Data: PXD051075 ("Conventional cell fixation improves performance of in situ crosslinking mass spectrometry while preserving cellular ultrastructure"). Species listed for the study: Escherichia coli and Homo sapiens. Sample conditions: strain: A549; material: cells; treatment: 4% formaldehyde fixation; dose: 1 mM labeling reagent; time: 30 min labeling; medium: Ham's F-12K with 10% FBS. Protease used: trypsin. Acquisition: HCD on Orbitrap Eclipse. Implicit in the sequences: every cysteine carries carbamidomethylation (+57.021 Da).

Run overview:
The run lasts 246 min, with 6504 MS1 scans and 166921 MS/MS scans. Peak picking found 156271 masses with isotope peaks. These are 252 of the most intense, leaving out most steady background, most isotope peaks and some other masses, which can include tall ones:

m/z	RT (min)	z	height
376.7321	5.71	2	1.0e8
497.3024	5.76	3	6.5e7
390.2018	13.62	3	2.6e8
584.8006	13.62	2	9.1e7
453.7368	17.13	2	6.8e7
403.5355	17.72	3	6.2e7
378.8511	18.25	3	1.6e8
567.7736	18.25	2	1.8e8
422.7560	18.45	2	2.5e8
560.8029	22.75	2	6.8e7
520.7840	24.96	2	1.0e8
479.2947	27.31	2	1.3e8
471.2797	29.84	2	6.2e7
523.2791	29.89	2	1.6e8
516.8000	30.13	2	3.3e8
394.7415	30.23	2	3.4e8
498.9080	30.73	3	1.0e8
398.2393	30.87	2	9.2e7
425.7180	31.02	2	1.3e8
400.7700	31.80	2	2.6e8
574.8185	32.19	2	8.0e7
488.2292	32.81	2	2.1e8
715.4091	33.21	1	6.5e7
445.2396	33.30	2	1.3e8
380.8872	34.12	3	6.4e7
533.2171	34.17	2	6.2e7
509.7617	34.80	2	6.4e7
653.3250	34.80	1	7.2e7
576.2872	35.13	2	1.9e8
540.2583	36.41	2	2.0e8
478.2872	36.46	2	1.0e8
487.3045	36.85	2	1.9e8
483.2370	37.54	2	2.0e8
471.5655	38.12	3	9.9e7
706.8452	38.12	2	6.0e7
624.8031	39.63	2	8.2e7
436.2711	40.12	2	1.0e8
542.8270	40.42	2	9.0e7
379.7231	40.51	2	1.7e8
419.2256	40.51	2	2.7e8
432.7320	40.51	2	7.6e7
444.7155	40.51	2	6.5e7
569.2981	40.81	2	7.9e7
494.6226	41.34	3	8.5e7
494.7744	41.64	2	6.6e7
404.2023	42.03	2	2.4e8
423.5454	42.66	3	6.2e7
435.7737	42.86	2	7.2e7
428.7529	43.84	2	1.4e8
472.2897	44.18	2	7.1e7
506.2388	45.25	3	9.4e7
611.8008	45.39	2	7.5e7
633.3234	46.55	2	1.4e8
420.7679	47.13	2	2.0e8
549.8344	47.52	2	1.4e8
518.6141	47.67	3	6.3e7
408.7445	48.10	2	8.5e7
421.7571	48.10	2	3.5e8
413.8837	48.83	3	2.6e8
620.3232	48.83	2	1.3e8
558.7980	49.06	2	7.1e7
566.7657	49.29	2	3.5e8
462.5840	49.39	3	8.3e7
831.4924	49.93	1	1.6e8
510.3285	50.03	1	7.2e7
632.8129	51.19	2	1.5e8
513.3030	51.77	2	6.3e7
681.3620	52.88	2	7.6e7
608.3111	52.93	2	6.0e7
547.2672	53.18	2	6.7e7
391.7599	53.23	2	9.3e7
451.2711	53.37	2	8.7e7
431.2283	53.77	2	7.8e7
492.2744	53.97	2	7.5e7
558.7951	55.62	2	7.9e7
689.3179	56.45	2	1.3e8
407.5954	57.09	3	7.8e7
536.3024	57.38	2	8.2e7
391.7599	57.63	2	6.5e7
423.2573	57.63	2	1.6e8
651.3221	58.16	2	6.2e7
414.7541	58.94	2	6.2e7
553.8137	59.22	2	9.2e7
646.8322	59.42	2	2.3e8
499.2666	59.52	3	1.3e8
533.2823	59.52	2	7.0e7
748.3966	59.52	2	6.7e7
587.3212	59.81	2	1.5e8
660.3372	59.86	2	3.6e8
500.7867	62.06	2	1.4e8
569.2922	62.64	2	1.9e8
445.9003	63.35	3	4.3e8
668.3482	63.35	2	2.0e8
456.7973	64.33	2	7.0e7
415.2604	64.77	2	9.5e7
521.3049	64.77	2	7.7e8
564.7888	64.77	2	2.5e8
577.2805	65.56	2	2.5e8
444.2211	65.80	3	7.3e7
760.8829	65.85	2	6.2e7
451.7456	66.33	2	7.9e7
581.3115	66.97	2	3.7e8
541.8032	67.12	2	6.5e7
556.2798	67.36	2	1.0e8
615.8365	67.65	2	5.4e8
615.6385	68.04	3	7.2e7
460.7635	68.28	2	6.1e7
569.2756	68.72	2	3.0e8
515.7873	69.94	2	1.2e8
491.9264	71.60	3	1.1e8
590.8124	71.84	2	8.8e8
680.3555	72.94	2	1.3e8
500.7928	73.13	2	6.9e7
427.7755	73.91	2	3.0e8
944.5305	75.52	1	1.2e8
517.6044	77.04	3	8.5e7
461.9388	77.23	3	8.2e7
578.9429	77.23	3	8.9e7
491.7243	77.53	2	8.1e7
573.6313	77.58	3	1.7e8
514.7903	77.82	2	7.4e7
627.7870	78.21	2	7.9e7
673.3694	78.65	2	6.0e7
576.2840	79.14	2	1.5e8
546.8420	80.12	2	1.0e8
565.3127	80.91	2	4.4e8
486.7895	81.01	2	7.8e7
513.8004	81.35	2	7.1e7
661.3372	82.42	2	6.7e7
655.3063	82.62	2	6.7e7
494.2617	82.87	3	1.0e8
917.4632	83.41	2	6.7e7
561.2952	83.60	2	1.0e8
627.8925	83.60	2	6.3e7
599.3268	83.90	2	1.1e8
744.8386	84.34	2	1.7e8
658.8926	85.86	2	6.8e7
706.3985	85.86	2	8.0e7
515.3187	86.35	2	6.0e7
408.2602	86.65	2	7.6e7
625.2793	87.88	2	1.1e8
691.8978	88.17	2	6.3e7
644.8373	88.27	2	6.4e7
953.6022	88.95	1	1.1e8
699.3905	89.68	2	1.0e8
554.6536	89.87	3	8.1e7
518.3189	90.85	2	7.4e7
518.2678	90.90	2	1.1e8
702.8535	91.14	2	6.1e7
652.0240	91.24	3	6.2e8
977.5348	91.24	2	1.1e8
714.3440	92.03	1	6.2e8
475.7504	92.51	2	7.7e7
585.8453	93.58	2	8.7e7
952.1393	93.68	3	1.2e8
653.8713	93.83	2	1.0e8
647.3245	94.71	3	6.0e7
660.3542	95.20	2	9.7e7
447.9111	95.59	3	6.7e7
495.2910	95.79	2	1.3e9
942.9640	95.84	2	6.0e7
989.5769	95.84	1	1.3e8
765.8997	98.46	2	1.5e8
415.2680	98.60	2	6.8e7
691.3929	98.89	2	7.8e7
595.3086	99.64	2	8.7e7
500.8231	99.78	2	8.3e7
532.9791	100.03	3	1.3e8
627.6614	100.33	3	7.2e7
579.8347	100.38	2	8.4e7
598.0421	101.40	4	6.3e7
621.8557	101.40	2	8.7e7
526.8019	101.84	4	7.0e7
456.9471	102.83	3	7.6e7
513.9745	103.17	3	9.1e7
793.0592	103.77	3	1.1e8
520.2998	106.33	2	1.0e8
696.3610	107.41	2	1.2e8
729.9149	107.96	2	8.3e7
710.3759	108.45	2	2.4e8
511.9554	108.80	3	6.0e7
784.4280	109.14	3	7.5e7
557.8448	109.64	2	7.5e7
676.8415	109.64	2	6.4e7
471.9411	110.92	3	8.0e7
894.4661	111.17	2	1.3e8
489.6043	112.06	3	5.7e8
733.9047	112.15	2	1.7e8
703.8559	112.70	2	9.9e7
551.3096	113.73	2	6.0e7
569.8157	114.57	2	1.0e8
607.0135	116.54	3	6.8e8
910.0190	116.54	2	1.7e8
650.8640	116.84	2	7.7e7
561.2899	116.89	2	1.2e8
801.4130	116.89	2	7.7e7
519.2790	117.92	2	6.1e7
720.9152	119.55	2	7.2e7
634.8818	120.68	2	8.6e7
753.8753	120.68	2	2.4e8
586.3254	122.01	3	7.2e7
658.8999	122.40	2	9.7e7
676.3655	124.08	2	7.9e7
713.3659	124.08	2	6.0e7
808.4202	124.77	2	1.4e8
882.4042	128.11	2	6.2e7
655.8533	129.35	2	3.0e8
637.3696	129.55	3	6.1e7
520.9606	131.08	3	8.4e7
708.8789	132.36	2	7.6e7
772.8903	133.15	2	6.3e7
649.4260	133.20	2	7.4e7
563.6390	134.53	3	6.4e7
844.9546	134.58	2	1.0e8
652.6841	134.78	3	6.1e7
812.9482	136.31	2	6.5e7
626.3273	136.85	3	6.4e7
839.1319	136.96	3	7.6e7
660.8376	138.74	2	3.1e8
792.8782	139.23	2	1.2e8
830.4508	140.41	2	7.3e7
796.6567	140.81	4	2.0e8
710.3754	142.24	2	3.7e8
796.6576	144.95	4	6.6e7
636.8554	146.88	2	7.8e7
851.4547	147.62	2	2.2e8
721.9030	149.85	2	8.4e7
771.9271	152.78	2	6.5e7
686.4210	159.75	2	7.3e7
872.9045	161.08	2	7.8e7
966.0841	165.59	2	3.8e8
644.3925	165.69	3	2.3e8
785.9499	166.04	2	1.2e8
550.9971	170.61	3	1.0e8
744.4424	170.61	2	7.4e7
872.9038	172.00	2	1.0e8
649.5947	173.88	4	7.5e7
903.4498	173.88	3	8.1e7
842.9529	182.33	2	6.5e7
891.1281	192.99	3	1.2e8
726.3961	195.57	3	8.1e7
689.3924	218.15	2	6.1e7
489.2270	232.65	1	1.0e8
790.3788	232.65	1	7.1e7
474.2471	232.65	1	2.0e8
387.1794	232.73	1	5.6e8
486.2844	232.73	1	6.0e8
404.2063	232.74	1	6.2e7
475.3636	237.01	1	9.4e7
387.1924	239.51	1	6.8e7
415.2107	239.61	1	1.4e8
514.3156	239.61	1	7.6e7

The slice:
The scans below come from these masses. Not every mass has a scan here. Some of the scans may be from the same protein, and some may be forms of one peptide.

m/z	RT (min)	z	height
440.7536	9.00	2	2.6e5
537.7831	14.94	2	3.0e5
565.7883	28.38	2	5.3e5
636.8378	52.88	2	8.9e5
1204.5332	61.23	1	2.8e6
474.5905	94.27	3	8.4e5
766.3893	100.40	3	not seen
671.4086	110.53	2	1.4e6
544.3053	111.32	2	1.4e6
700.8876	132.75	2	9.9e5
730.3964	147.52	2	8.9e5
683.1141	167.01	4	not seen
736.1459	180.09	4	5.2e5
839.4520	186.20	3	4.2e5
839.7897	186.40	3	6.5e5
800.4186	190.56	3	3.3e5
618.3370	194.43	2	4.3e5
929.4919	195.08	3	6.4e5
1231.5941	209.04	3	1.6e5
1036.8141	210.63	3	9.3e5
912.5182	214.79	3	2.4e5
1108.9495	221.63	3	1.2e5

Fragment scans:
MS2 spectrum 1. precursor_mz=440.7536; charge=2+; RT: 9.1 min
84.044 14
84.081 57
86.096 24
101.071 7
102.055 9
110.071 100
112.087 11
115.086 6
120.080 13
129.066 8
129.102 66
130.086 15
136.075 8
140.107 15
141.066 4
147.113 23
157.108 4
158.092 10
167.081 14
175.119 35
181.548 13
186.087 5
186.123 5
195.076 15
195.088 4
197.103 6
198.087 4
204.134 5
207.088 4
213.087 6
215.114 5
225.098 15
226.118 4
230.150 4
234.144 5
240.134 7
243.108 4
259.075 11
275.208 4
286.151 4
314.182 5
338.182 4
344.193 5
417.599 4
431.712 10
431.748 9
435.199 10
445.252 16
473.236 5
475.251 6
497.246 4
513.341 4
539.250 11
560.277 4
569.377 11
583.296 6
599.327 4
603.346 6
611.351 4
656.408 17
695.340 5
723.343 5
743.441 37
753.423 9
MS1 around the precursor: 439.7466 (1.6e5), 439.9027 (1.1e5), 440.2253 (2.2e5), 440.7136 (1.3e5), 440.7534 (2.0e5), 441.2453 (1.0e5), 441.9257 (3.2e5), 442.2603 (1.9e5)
Proposed sequence: HSSPK[Propionyl]IR (prob. 0.90)
Source protein: Transportin-1 (TNPO1, Q92973)
Peak labels:
- 175.12: y1
- 569.38: y4
- 656.41: y5
- 743.44: y6
- 225.10: b2
- 157.11: y1-H2O
- 158.09: y1-NH3
- 207.09: b2-H2O
- 197.10: a2
- 431.75: p-H2O 2+
- 86.10: immonium L/I
- 110.07: immonium H
- 112.09: immonium R-NH3

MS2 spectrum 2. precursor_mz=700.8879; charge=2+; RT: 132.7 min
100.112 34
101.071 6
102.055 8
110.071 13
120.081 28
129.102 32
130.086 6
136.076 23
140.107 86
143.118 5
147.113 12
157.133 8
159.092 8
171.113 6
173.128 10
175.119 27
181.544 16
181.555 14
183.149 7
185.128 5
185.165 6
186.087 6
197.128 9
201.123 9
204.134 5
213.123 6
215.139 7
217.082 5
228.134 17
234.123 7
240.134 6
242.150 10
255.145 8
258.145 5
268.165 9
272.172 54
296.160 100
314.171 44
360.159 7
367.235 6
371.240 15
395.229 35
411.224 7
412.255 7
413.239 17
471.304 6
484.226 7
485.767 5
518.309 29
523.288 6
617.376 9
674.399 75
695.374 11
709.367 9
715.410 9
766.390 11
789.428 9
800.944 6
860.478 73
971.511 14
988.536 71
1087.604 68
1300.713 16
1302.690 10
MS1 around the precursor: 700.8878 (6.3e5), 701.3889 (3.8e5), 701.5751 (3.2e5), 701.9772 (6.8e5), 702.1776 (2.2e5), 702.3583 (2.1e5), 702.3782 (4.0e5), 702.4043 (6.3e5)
Proposed sequence: EK[Propionyl]VQWGVFVPR (prob. 0.90)
Source protein: WD repeat-containing protein 75 (WDR75, Q8IWA0)
Peak labels:
- 175.12: y1
- 272.17: y2
- 371.24: y3
- 518.31: y4
- 617.38: y5
- 674.40: y6
- 860.48: y7
- 988.54: y8
- 1087.60: y9
- 314.17: b2
- 413.24: b3
- 255.15: y2-NH3
- 971.51: y8-NH3
- 296.16: b2-H2O
- 395.23: b3-H2O
- 523.29: b4-H2O
- 709.37: b5-H2O
- 766.39: b6-H2O
- 102.06: a1
- 197.13: VP internal
- 228.13: VQ internal
- 412.26: K[Propionyl]VQ internal
- 101.07: immonium Q
- 120.08: immonium F
- 159.09: immonium W

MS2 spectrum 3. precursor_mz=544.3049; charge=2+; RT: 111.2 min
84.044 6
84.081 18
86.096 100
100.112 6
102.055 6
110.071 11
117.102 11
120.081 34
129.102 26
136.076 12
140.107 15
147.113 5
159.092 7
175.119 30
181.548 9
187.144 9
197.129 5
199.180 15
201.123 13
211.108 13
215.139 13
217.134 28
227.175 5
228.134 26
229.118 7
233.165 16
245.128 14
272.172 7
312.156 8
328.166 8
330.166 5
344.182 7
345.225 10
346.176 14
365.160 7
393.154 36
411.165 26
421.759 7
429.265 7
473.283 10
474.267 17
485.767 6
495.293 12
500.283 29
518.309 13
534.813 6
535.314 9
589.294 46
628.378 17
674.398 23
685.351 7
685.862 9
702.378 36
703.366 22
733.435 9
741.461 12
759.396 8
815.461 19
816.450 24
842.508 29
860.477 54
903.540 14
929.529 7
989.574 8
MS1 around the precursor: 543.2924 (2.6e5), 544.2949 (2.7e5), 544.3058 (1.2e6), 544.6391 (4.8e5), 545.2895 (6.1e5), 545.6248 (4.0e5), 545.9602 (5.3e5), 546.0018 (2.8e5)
Against scan 2, this peptide measures about 313.17 Da lighter. Shared peaks include scan 2's y1, y2, y4, y6 and y7.
Proposed sequence: VQWGVFVPR (prob. 0.99)
Source protein: WD repeat-containing protein 75 (WDR75, Q8IWA0)
Peak labels:
- 175.12: y1
- 272.17: y2
- 518.31: y4
- 674.40: y6
- 860.48: y7
- 228.13: b2
- 211.11: b2-NH3
- 84.04: immonium Q-NH3
- 120.08: immonium F
- 159.09: immonium W

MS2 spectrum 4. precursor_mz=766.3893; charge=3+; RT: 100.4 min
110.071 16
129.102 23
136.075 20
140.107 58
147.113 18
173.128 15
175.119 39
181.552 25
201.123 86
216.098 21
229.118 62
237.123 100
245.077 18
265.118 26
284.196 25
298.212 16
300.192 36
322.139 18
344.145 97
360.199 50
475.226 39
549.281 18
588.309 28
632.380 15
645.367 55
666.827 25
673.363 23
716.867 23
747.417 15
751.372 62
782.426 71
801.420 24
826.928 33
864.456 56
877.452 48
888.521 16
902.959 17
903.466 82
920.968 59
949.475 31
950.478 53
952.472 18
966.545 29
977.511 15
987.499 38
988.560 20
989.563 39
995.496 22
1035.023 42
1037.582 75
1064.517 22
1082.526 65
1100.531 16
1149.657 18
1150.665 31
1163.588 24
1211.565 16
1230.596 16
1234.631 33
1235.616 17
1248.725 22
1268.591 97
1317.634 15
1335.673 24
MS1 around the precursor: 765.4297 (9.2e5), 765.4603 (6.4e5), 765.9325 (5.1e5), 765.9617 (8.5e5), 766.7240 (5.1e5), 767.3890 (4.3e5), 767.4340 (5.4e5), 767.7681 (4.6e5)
Proposed sequence: VEDLSTCNDLIAK[Propionyl]HGTALQR (prob. 0.90)
Source protein: Oxysterol-binding protein 1 (OSBP, P22059)
Peak labels:
- 175.12: y1
- 645.37: y6
- 782.43: y7
- 966.55: y8
- 1037.58: y9
- 1150.67: y10
- 632.38: y11 2+
- 826.93: y14 2+
- 877.45: y15 2+
- 920.97: y16 2+
- 977.51: y17 2+
- 1035.02: y18 2+
- 229.12: b2
- 344.15: b3
- 201.12: a2
- 298.21: LIA internal
- 110.07: immonium H

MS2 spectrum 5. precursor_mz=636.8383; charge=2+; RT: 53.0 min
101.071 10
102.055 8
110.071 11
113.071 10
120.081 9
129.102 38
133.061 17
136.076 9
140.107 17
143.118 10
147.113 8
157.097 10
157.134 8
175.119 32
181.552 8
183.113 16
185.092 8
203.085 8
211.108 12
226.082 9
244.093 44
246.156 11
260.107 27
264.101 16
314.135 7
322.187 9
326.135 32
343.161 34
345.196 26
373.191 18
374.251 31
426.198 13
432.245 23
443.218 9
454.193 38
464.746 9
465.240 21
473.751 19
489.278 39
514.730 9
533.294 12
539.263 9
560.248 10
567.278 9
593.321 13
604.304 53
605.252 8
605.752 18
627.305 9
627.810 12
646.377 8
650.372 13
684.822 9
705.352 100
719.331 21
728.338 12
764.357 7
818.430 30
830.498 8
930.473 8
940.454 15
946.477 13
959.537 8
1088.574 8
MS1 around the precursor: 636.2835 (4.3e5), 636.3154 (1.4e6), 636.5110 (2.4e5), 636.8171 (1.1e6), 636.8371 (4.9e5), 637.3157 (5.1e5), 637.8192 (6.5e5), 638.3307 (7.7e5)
Proposed sequence: SPEEK[Propionyl]LTPTSK (prob. 0.40) / something else (prob. 0.60)
Source protein: WD repeat-containing protein 75 (WDR75, Q8IWA0), if the peptide is right
Peak labels:
- 147.11: y1
- 432.25: y4
- 533.29: y5
- 646.38: y6
- 830.50: y7
- 959.54: y8
- 1088.57: y9
- 593.32: y10 2+
- 185.09: b2
- 314.14: b3
- 129.10: y1-H2O
- 157.10: a2
- 102.06: immonium E

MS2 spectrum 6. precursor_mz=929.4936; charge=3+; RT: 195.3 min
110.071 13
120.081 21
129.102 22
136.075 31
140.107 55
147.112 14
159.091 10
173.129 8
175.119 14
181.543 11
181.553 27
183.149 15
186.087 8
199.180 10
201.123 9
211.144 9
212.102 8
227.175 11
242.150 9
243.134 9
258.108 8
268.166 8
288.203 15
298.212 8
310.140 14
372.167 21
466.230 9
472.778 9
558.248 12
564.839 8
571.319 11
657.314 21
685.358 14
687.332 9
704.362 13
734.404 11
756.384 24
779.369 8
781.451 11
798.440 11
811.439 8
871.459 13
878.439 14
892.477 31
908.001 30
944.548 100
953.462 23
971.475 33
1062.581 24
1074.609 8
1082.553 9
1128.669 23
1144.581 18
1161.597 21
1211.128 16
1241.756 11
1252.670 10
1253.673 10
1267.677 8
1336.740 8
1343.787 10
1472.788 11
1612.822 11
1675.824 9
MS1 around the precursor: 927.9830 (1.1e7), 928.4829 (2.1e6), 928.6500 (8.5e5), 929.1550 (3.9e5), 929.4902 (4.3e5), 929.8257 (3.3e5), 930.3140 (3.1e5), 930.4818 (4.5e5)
Proposed sequence: YAHWVVSQPPDTYLK[Propionyl]PLMTELLK selected as M+1 (prob. 0.40) / something else (prob. 0.60)
Source protein: Transportin-1 (TNPO1, Q92973), if the peptide is right
Peak labels:
- 147.11: y1
- 944.55: y8
- 472.78: y8 2+
- 1128.67: y9
- 564.84: y9 2+
- 1241.76: y10
- 908.00: y15 2+
- 372.17: b3
- 558.25: b4
- 657.31: b5
- 756.38: b6
- 971.48: b8
- 129.10: y1-H2O
- 1267.68: y21-NH3 2+
- 953.46: b8-H2O
- 310.14: PPD internal
- 685.36: PLMTEL internal
- 687.33: PPDTYL internal
- 110.07: immonium H
- 136.08: immonium Y
- 159.09: immonium W

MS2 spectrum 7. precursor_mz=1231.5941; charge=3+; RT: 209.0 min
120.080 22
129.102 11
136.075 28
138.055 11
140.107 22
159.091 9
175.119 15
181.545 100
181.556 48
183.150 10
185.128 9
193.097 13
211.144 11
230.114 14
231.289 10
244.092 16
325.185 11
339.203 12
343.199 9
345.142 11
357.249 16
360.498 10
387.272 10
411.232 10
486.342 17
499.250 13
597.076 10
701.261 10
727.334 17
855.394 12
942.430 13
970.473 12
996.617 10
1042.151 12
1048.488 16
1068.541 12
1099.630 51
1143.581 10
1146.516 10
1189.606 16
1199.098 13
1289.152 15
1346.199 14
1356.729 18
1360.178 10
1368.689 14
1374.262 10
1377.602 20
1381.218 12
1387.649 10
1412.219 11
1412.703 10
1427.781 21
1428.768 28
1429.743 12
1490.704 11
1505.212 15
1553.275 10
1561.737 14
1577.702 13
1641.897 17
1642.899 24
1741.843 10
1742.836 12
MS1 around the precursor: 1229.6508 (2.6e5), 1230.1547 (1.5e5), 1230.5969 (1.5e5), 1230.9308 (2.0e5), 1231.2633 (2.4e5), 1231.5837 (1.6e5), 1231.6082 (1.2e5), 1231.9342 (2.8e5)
Proposed sequence: TQDQDEN[Deamidated]VALEACEFWLTLAEQPICKDVLVR selected as M+1 (prob. 0.70) / TQDQ[Deamidated]DENVALEACEFWLTLAEQPICKDVLVR selected as M+1 (prob. 0.10) / TQDQDENVALEACEFWLTLAEQPICKDVLVR selected as M+2 (prob. 0.05)
Either deamidation, or the instrument picked a heavier isotope.
Source protein: Transportin-1 (TNPO1, Q92973)
Peak labels, assuming the first:
- 175.12: y1
- 387.27: y3
- 486.34: y4
- 1099.63: y9
- 1356.73: y11
- 1427.78: y12
- 1641.90: y14
- 1289.15: y21 2+
- 1381.22: y23 2+
- 230.11: b2
- 345.14: b3
- 339.20: QPI internal
- 343.20: KDV internal
- 120.08: immonium F
- 159.09: immonium W
- 1642.90: y14 M+1

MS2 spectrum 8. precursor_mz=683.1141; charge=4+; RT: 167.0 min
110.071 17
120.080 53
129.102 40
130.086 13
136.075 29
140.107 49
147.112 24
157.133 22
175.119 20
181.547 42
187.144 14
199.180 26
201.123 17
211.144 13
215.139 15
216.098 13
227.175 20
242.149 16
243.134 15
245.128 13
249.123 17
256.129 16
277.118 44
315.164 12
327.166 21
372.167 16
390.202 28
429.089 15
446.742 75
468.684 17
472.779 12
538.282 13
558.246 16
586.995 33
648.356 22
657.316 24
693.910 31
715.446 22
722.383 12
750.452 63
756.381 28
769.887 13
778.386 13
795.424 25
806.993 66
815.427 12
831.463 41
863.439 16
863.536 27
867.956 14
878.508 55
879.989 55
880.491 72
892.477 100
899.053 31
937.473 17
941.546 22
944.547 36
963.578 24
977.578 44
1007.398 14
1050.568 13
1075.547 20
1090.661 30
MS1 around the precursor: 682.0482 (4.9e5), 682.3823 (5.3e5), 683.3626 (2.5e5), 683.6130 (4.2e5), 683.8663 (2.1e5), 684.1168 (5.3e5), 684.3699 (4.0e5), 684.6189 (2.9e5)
Proposed sequence: YAHWVVSQPPDTYLKPLMTELLK (prob. 0.90)
Source protein: Transportin-1 (TNPO1, Q92973)
Peak labels:
- 147.11: y1
- 187.14: y3 2+
- 944.55: y8
- 472.78: y8 2+
- 831.46: y14 2+
- 879.99: y15 2+
- 587.00: y15 3+
- 372.17: b3
- 558.25: b4
- 657.32: b5
- 756.38: b6
- 129.10: y1-H2O
- 130.09: y1-NH3
- 315.16: VSQ internal
- 110.07: immonium H
- 136.08: immonium Y
- 880.49: y15 2+ M+1

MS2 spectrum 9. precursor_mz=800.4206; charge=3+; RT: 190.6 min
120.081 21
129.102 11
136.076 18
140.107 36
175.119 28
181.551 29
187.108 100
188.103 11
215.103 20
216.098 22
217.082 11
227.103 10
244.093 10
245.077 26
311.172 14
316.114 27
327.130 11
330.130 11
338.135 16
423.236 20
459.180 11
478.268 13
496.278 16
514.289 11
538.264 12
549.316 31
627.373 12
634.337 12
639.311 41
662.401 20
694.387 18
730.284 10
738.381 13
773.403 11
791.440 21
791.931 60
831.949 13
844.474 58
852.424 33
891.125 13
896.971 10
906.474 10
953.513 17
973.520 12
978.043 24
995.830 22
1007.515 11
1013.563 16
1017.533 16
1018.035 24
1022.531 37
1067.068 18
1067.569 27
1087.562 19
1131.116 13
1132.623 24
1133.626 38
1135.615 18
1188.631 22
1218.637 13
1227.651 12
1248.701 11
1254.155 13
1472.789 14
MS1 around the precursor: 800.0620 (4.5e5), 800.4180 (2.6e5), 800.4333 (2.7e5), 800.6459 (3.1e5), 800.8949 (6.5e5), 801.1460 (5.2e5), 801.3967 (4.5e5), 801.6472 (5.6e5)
Proposed sequence: ELSK[Propionyl]IPMPVNFNEPLSMLQR (prob. 0.40) / something else (prob. 0.60)
Source protein: Oxysterol-binding protein 1 (OSBP, P22059), if the peptide is right
Peak labels:
- 175.12: y1
- 634.34: y5
- 844.47: y7
- 973.52: y8
- 1087.56: y9
- 1135.62: y19 2+
- 514.29: b4
- 627.37: b5
- 496.28: b4-H2O
- 120.08: immonium F

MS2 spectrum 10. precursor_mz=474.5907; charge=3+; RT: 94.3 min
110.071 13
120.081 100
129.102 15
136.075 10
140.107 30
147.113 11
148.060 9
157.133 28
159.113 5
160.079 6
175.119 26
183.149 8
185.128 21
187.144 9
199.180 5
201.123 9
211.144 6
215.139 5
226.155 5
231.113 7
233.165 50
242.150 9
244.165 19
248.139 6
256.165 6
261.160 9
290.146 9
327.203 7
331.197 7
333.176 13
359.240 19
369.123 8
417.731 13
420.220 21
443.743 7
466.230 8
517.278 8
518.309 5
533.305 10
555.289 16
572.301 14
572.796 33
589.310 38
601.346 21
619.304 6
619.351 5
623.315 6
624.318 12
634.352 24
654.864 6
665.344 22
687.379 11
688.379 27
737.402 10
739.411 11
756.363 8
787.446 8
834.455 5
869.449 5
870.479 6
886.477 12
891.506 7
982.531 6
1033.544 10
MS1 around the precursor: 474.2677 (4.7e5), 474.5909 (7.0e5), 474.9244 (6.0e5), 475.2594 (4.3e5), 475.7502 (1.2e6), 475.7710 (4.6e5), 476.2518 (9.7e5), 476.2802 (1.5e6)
Proposed sequence: FLQFFK[Propionyl]HSSPK (prob. 0.90)
Source protein: Transportin-1 (TNPO1, Q92973)
Peak labels:
- 147.11: y1
- 244.17: y2
- 331.20: y3
- 555.29: y5
- 739.41: y6
- 886.48: y7
- 443.74: y7 2+
- 1033.54: y8
- 517.28: y8 2+
- 261.16: b2
- 129.10: y1-H2O
- 226.16: y2-H2O
- 869.45: y7-NH3
- 572.30: y9-H2O 2+
- 572.80: y9-NH3 2+
- 665.34: b5-H2O
- 233.17: a2
- 110.07: immonium H
- 120.08: immonium F

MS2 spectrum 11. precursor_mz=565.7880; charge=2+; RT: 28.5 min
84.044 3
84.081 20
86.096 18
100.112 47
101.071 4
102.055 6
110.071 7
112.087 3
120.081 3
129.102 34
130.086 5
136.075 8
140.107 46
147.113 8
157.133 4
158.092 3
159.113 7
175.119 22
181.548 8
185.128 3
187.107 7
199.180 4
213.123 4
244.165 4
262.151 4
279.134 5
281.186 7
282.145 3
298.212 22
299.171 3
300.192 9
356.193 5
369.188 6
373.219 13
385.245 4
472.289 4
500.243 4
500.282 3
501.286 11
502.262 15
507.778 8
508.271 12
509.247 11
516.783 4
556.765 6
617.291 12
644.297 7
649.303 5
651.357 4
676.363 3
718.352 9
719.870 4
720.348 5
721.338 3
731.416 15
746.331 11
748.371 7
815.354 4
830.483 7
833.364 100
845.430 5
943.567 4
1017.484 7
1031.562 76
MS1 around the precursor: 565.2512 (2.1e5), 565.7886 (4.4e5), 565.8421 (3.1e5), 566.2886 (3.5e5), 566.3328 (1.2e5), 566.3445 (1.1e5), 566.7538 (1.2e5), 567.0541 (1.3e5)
Proposed sequence: LK[Propionyl]SEDEPTR (prob. 0.90)
Source protein: Transportin-1 (TNPO1, Q92973) (or a close relative)
Peak labels:
- 175.12: y1
- 373.22: y3
- 502.26: y4
- 617.29: y5
- 746.33: y6
- 833.36: y7
- 1017.48: y8
- 509.25: y8 2+
- 298.21: b2
- 385.25: b3
- 158.09: y1-NH3
- 356.19: y3-NH3
- 815.35: y7-H2O
- 500.24: y8-H2O 2+
- 281.19: b2-NH3
- 84.04: immonium E-H2O
- 86.10: immonium L/I
- 102.06: immonium E
- 112.09: immonium R-NH3

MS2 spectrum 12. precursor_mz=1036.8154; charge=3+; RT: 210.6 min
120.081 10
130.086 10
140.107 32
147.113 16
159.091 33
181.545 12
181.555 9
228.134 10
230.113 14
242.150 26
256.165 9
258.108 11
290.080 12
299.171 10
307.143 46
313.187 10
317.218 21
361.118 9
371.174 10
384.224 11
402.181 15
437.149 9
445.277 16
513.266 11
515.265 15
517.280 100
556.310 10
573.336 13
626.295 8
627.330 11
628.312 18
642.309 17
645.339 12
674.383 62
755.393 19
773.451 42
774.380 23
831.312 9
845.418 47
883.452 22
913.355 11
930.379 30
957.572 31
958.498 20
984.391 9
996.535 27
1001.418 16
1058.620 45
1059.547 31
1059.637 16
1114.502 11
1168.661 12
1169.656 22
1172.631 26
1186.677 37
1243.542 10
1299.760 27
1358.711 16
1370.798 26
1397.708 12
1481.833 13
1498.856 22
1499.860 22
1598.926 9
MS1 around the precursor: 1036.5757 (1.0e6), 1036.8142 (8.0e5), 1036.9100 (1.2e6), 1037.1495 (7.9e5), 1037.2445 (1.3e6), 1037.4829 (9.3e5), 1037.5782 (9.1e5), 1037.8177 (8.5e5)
Proposed sequence: TQDQDENVALEACEFWLTLAEQPICK (prob. 0.99)
Source protein: Transportin-1 (TNPO1, Q92973)
Peak labels:
- 147.11: y1
- 307.14: y2
- 517.28: y4
- 645.34: y5
- 774.38: y6
- 845.42: y7
- 958.50: y8
- 1059.55: y9
- 1172.63: y10
- 1358.71: y11
- 230.11: b2
- 831.31: b7
- 930.38: b8
- 1001.42: b9
- 1114.50: b10
- 1243.54: b11
- 130.09: y1-NH3
- 628.31: y5-NH3
- 913.36: b8-NH3
- 984.39: b9-NH3
- 361.12: EAC internal
- 371.17: PIC internal
- 437.15: CEF internal
- 120.08: immonium F
- 159.09: immonium W

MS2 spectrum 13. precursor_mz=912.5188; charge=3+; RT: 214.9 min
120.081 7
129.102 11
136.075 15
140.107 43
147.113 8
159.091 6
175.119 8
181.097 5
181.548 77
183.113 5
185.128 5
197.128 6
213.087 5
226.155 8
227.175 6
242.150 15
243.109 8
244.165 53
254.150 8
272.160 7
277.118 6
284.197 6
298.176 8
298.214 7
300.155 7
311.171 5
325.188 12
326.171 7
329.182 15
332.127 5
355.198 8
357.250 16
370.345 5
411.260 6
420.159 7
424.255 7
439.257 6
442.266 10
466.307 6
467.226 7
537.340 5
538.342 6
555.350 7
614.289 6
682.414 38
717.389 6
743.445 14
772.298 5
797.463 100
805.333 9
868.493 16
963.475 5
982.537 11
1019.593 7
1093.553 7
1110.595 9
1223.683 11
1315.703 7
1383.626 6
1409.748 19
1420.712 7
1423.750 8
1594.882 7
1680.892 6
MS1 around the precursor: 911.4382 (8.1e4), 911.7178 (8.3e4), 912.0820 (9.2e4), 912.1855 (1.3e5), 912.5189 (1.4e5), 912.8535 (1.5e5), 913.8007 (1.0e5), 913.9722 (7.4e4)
Proposed sequence: ATVGILITTIASK[Propionyl]GELQNWPDLLPK selected as M+1 (prob. 0.90)
Source protein: Transportin-1 (TNPO1, Q92973)
Peak labels:
- 147.11: y1
- 244.17: y2
- 357.25: y3
- 682.41: y6
- 868.49: y7
- 982.54: y8
- 1110.60: y9
- 1223.68: y10
- 1409.75: y12
- 1680.89: y14
- 272.16: b3
- 329.18: b4
- 442.27: b5
- 555.35: b6
- 129.10: y1-H2O
- 226.16: y2-H2O
- 254.15: b3-H2O
- 311.17: b4-H2O
- 424.26: b5-H2O
- 537.34: b6-H2O
- 284.20: GIL internal
- 300.16: GEL internal
- 326.17: PDL internal
- 439.26: PDLL internal
- 159.09: immonium W
- 538.34: b6-H2O M+1

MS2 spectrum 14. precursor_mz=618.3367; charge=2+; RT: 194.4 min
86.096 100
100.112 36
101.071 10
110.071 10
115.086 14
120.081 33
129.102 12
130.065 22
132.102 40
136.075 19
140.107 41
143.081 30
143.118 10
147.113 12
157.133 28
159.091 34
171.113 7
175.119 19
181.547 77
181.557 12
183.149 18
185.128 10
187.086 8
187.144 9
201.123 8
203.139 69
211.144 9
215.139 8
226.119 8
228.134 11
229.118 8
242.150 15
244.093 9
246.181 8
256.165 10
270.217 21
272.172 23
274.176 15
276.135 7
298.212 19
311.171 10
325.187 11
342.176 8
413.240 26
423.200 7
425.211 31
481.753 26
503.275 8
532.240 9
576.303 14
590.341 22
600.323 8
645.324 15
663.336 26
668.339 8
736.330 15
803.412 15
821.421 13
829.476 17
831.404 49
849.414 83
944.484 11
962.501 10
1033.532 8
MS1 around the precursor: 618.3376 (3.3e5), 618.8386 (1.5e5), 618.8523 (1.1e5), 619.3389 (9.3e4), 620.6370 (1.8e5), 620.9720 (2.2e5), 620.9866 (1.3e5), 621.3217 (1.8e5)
Proposed sequence: K[Propionyl]IDYSWIAAL (prob. 0.55) / [Propionyl]-KIDYSWIAAL (prob. 0.30) / something else (prob. 0.15)
Localization is not certain.
Source protein: WD repeat-containing protein 75 (WDR75, Q8IWA0)
Peak labels, assuming the first:
- 132.10: y1
- 203.14: y2
- 274.18: y3
- 298.21: b2
- 413.24: b3
- 576.30: b4
- 663.34: b5
- 849.41: b6
- 425.21: b6 2+
- 962.50: b7
- 481.75: b7 2+
- 1033.53: b8
- 185.13: y2-H2O
- 256.17: y3-H2O
- 645.32: b5-H2O
- 831.40: b6-H2O
- 944.48: b7-H2O
- 157.13: a1
- 270.22: a2
- 821.42: a6
- 115.09: AA-CO internal
- 143.08: AA internal
- 201.12: ID-CO internal
- 229.12: ID internal
- 86.10: immonium L/I
- 136.08: immonium Y
- 159.09: immonium W

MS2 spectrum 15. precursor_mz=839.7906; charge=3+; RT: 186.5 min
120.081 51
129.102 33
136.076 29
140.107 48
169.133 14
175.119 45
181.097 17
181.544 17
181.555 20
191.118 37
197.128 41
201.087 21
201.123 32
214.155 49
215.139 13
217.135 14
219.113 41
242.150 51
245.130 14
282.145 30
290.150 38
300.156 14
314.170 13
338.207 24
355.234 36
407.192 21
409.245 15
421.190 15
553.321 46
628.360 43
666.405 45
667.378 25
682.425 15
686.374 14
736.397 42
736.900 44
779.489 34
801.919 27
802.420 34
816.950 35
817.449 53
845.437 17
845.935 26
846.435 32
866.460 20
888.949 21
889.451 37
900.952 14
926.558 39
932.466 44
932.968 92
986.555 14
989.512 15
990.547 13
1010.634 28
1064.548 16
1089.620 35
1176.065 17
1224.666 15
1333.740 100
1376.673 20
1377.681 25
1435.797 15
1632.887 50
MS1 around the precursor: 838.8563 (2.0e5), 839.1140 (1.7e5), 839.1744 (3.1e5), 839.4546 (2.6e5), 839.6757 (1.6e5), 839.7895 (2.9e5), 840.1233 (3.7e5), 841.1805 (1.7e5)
Proposed sequence: QLLAEESLPTTPFYFILGK[Propionyl]HR selected as M+1 (prob. 0.90)
Source protein: WD repeat-containing protein 75 (WDR75, Q8IWA0)
Peak labels:
- 175.12: y1
- 553.32: y4
- 666.41: y5
- 779.49: y6
- 926.56: y7
- 1089.62: y8
- 1333.74: y10
- 667.38: y10 2+
- 1632.89: y13
- 816.95: y13 2+
- 242.15: b2
- 355.23: b3
- 338.21: b3-NH3
- 409.25: b4-NH3
- 866.46: b8-H2O
- 214.16: a2
- 282.15: PTT-H2O internal
- 300.16: PTT internal
- 314.17: LAE internal
- 120.08: immonium F
- 136.08: immonium Y
- 817.45: y13 2+ M+1

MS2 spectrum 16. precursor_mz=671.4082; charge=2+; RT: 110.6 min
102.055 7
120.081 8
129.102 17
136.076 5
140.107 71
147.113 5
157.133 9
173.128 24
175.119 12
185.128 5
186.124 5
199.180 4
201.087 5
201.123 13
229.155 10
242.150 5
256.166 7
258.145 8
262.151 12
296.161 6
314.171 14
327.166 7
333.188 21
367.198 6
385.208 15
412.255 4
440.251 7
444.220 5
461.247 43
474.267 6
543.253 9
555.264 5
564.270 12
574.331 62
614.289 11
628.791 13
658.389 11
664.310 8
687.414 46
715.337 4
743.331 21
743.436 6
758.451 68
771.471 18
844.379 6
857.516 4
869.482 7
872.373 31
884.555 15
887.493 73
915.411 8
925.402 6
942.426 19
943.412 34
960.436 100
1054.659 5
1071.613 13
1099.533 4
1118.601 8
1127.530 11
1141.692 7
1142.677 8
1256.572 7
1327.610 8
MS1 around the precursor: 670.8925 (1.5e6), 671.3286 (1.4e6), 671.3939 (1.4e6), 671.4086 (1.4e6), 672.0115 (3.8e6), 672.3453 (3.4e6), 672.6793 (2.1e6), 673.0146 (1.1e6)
Proposed sequence: SLSGLILK[Propionyl]NNVK (prob. 0.40) / something else (prob. 0.60)
Source protein: Transportin-1 (TNPO1, Q92973) (or a close relative), if the peptide is right
Peak labels:
- 147.11: y1
- 474.27: y4
- 658.39: y5
- 771.47: y6
- 884.56: y7
- 1054.66: y9
- 1141.69: y10
- 201.12: b2
- 129.10: y1-H2O
- 229.16: y2-NH3
- 327.17: b4-H2O
- 440.25: b5-H2O
- 173.13: a2

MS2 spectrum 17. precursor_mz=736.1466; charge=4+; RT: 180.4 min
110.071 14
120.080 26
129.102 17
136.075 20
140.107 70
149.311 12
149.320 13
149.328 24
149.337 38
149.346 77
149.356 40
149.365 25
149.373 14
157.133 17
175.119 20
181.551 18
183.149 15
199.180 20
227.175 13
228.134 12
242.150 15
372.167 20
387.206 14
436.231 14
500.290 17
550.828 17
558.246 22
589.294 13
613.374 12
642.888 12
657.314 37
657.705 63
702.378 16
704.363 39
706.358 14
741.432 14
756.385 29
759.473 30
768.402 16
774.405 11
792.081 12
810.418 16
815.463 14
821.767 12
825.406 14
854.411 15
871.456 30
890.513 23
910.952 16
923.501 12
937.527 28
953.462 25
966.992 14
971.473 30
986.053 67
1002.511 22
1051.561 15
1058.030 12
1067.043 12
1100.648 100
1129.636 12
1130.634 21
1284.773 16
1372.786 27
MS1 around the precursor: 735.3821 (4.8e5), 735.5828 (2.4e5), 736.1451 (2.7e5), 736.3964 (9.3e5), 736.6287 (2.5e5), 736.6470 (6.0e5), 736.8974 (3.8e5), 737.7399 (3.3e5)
Proposed sequence: YAHWVVSQPPDTYLK[Propionyl]PLMTELLKR (prob. 0.40) / something else (prob. 0.60)
Source protein: Transportin-1 (TNPO1, Q92973), if the peptide is right
Peak labels:
- 175.12: y1
- 759.47: y6
- 890.51: y7
- 1100.65: y9
- 550.83: y9 2+
- 1284.77: y10
- 642.89: y10 2+
- 937.53: y15 2+
- 986.05: y16 2+
- 657.71: y16 3+
- 372.17: b3
- 558.25: b4
- 657.31: b5
- 756.39: b6
- 971.47: b8
- 825.41: b7-H2O
- 953.46: b8-H2O
- 774.41: PDTYLK[Propionyl] internal
- 110.07: immonium H
- 136.08: immonium Y

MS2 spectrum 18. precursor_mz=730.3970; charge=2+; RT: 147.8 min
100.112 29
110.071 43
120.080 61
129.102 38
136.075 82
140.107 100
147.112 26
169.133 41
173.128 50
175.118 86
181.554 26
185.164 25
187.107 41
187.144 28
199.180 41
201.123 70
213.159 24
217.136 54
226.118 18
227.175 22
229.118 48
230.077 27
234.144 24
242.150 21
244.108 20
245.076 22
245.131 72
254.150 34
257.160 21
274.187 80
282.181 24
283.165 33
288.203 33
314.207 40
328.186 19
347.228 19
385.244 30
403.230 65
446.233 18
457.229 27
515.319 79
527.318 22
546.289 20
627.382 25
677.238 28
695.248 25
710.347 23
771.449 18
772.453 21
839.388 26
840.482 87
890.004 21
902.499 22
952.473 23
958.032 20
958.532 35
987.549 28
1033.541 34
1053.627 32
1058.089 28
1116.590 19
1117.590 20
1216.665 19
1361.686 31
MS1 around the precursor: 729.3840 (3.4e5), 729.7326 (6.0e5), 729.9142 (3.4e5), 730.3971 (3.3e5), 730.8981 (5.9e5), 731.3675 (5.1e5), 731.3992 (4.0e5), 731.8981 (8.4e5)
Proposed sequence: LMVEFPLDPALSK (prob. 0.99)
Source protein: Pre-mRNA-splicing factor ATP-dependent RNA helicase PRP16 (DHX38, Q92620)
Peak labels:
- 147.11: y1
- 234.14: y2
- 347.23: y3
- 515.32: y5
- 840.48: y8
- 987.55: y9
- 1116.59: y10
- 245.13: b2
- 129.10: y1-H2O
- 217.14: a2
- 282.18: PAL internal
- 120.08: immonium F
- 1117.59: y10 M+1

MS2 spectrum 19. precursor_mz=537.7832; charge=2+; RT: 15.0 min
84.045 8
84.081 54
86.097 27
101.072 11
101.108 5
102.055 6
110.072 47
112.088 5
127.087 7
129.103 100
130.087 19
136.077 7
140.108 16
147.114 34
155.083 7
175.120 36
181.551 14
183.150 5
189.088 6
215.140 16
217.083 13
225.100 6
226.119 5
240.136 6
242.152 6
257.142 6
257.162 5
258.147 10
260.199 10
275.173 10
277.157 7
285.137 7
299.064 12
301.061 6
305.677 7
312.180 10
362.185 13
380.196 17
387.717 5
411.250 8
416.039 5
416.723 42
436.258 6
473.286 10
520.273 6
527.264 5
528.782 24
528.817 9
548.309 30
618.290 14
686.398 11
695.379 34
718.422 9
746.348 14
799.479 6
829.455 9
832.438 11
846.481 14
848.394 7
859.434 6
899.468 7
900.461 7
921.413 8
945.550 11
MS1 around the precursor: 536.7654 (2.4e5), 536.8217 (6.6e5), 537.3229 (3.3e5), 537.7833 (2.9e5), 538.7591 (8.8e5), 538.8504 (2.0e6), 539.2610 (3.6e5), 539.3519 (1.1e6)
Proposed sequence: EIHFHVHR (prob. 0.99)
Source protein: Lysocardiolipin acyltransferase 1 (LCLAT1, Q6UWP7)
Peak labels:
- 175.12: y1
- 312.18: y2
- 411.25: y3
- 548.31: y4
- 695.38: y5
- 832.44: y6
- 416.72: y6 2+
- 380.20: b3
- 527.26: b4
- 900.46: b7
- 362.19: b3-H2O
- 102.06: a1
- 215.14: a2
- 528.78: p-H2O 2+
- 84.05: immonium E-H2O
- 86.10: immonium L/I
- 110.07: immonium H
- 112.09: immonium R-NH3

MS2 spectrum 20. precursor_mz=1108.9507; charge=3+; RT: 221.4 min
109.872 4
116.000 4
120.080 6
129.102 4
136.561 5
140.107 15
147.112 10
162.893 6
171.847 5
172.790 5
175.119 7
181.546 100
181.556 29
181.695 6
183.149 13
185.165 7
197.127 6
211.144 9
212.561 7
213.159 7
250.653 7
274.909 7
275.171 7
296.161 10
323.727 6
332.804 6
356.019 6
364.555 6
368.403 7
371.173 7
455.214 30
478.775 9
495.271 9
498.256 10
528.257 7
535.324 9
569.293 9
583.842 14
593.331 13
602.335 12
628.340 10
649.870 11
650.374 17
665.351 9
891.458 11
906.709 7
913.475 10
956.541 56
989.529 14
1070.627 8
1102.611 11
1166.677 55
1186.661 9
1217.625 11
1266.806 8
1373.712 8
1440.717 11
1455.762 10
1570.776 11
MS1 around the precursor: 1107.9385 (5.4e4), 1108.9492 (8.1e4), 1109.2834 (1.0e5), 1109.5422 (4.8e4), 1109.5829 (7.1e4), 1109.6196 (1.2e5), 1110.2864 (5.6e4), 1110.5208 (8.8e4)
Proposed sequence: VIPLEDPLGPAVITLLLDECPLPTK[Propionyl]DALQK (prob. 0.35) / something else (prob. 0.65)
Source protein: RING finger and SPRY domain-containing protein 1 (RSPRY1, Q96DX4), if the peptide is right
Peak labels:
- 147.11: y1
- 275.17: y2
- 956.54: y8
- 478.78: y8 2+
- 535.32: y9 2+
- 1166.68: y10
- 583.84: y10 2+
- 1455.76: y12
- 1570.78: y13
- 213.16: b2
- 1102.61: b11
- 129.10: y1-H2O
- 185.17: a2
- 371.17: CPL internal
- 455.21: PLED internal
- 498.26: PTK[Propionyl]D internal
- 569.29: PTK[Propionyl]DA internal
- 665.35: PLEDPL internal

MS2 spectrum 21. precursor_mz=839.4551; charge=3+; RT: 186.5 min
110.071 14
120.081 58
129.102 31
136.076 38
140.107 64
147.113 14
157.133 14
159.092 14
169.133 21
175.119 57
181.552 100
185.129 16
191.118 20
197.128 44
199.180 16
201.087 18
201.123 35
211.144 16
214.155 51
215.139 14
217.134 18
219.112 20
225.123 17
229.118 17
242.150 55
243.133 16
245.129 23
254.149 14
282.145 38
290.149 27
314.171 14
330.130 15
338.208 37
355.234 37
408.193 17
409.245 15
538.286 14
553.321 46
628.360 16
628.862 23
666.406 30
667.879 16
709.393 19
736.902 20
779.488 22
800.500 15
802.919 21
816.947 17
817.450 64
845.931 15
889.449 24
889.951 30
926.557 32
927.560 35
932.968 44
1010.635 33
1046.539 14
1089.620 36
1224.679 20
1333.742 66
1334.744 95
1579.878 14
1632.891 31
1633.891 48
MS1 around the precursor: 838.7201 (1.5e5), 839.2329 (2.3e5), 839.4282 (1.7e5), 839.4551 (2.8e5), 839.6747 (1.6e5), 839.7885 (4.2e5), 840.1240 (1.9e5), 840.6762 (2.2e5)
Proposed sequence: QLLAEESLPTTPFYFILGK[Propionyl]HR (prob. 0.90)
Source protein: WD repeat-containing protein 75 (WDR75, Q8IWA0)
Peak labels:
- 175.12: y1
- 553.32: y4
- 666.41: y5
- 779.49: y6
- 926.56: y7
- 1089.62: y8
- 1333.74: y10
- 1632.89: y13
- 816.95: y13 2+
- 242.15: b2
- 355.23: b3
- 225.12: b2-NH3
- 338.21: b3-NH3
- 409.25: b4-NH3
- 538.29: b5-NH3
- 214.16: a2
- 314.17: LAE internal
- 330.13: AEE internal
- 408.19: PFY internal
- 110.07: immonium H
- 120.08: immonium F
- 136.08: immonium Y
- 927.56: y7 M+1
- 1334.74: y10 M+1
- 1633.89: y13 M+1

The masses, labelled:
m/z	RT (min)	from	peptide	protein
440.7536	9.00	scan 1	HSSPK[Propionyl]IR	TNPO1
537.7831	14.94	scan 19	EIHFHVHR	LCLAT1
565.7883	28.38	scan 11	LK[Propionyl]SEDEPTR	TNPO1 (or a close relative)
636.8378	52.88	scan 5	SPEEK[Propionyl]LTPTSK (only a guess)	WDR75, if the peptide is right
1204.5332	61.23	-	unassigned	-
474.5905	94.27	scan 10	FLQFFK[Propionyl]HSSPK	TNPO1
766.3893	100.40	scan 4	VEDLSTCNDLIAK[Propionyl]HGTALQR	OSBP
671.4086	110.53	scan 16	SLSGLILK[Propionyl]NNVK (only a guess)	TNPO1 (or a close relative), if the peptide is right
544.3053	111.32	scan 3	VQWGVFVPR	WDR75
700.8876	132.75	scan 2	EK[Propionyl]VQWGVFVPR	WDR75
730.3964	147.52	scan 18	LMVEFPLDPALSK	DHX38
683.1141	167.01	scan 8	YAHWVVSQPPDTYLKPLMTELLK	TNPO1
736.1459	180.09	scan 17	YAHWVVSQPPDTYLK[Propionyl]PLMTELLKR (only a guess)	TNPO1, if the peptide is right
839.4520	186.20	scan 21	QLLAEESLPTTPFYFILGK[Propionyl]HR	WDR75
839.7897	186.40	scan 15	QLLAEESLPTTPFYFILGK[Propionyl]HR selected as M+1	WDR75
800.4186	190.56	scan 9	ELSK[Propionyl]IPMPVNFNEPLSMLQR (only a guess)	OSBP, if the peptide is right
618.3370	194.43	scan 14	K[Propionyl]IDYSWIAAL (site uncertain)	WDR75
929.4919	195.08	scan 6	YAHWVVSQPPDTYLK[Propionyl]PLMTELLK selected as M+1 (only a guess)	TNPO1, if the peptide is right
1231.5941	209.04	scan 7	TQDQDEN[Deamidated]VALEACEFWLTLAEQPICKDVLVR selected as M+1 (uncertain)	TNPO1
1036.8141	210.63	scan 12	TQDQDENVALEACEFWLTLAEQPICK	TNPO1
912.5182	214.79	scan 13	ATVGILITTIASK[Propionyl]GELQNWPDLLPK selected as M+1	TNPO1
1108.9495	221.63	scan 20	VIPLEDPLGPAVITLLLDECPLPTK[Propionyl]DALQK (only a guess)	RSPRY1, if the peptide is right

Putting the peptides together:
- Scans 1, 7, 8, 10, 11, 12 and 13: 7 peptides of Transportin-1 (TNPO1, Q92973). These scans cover residues 65-73, 116-140, 187-199, 273-303 and 473-495 of its 898 residues. 1 of the peptides could also come from a close relative. Scans 6, 16 and 17 may belong here too.
- Scans 2, 3, 14, 15 and 21: 4 peptides of WD repeat-containing protein 75 (WDR75, Q8IWA0). These scans cover residues 627-637, 683-703 and 821-830 of its 830 residues. Scan 5 may belong here too.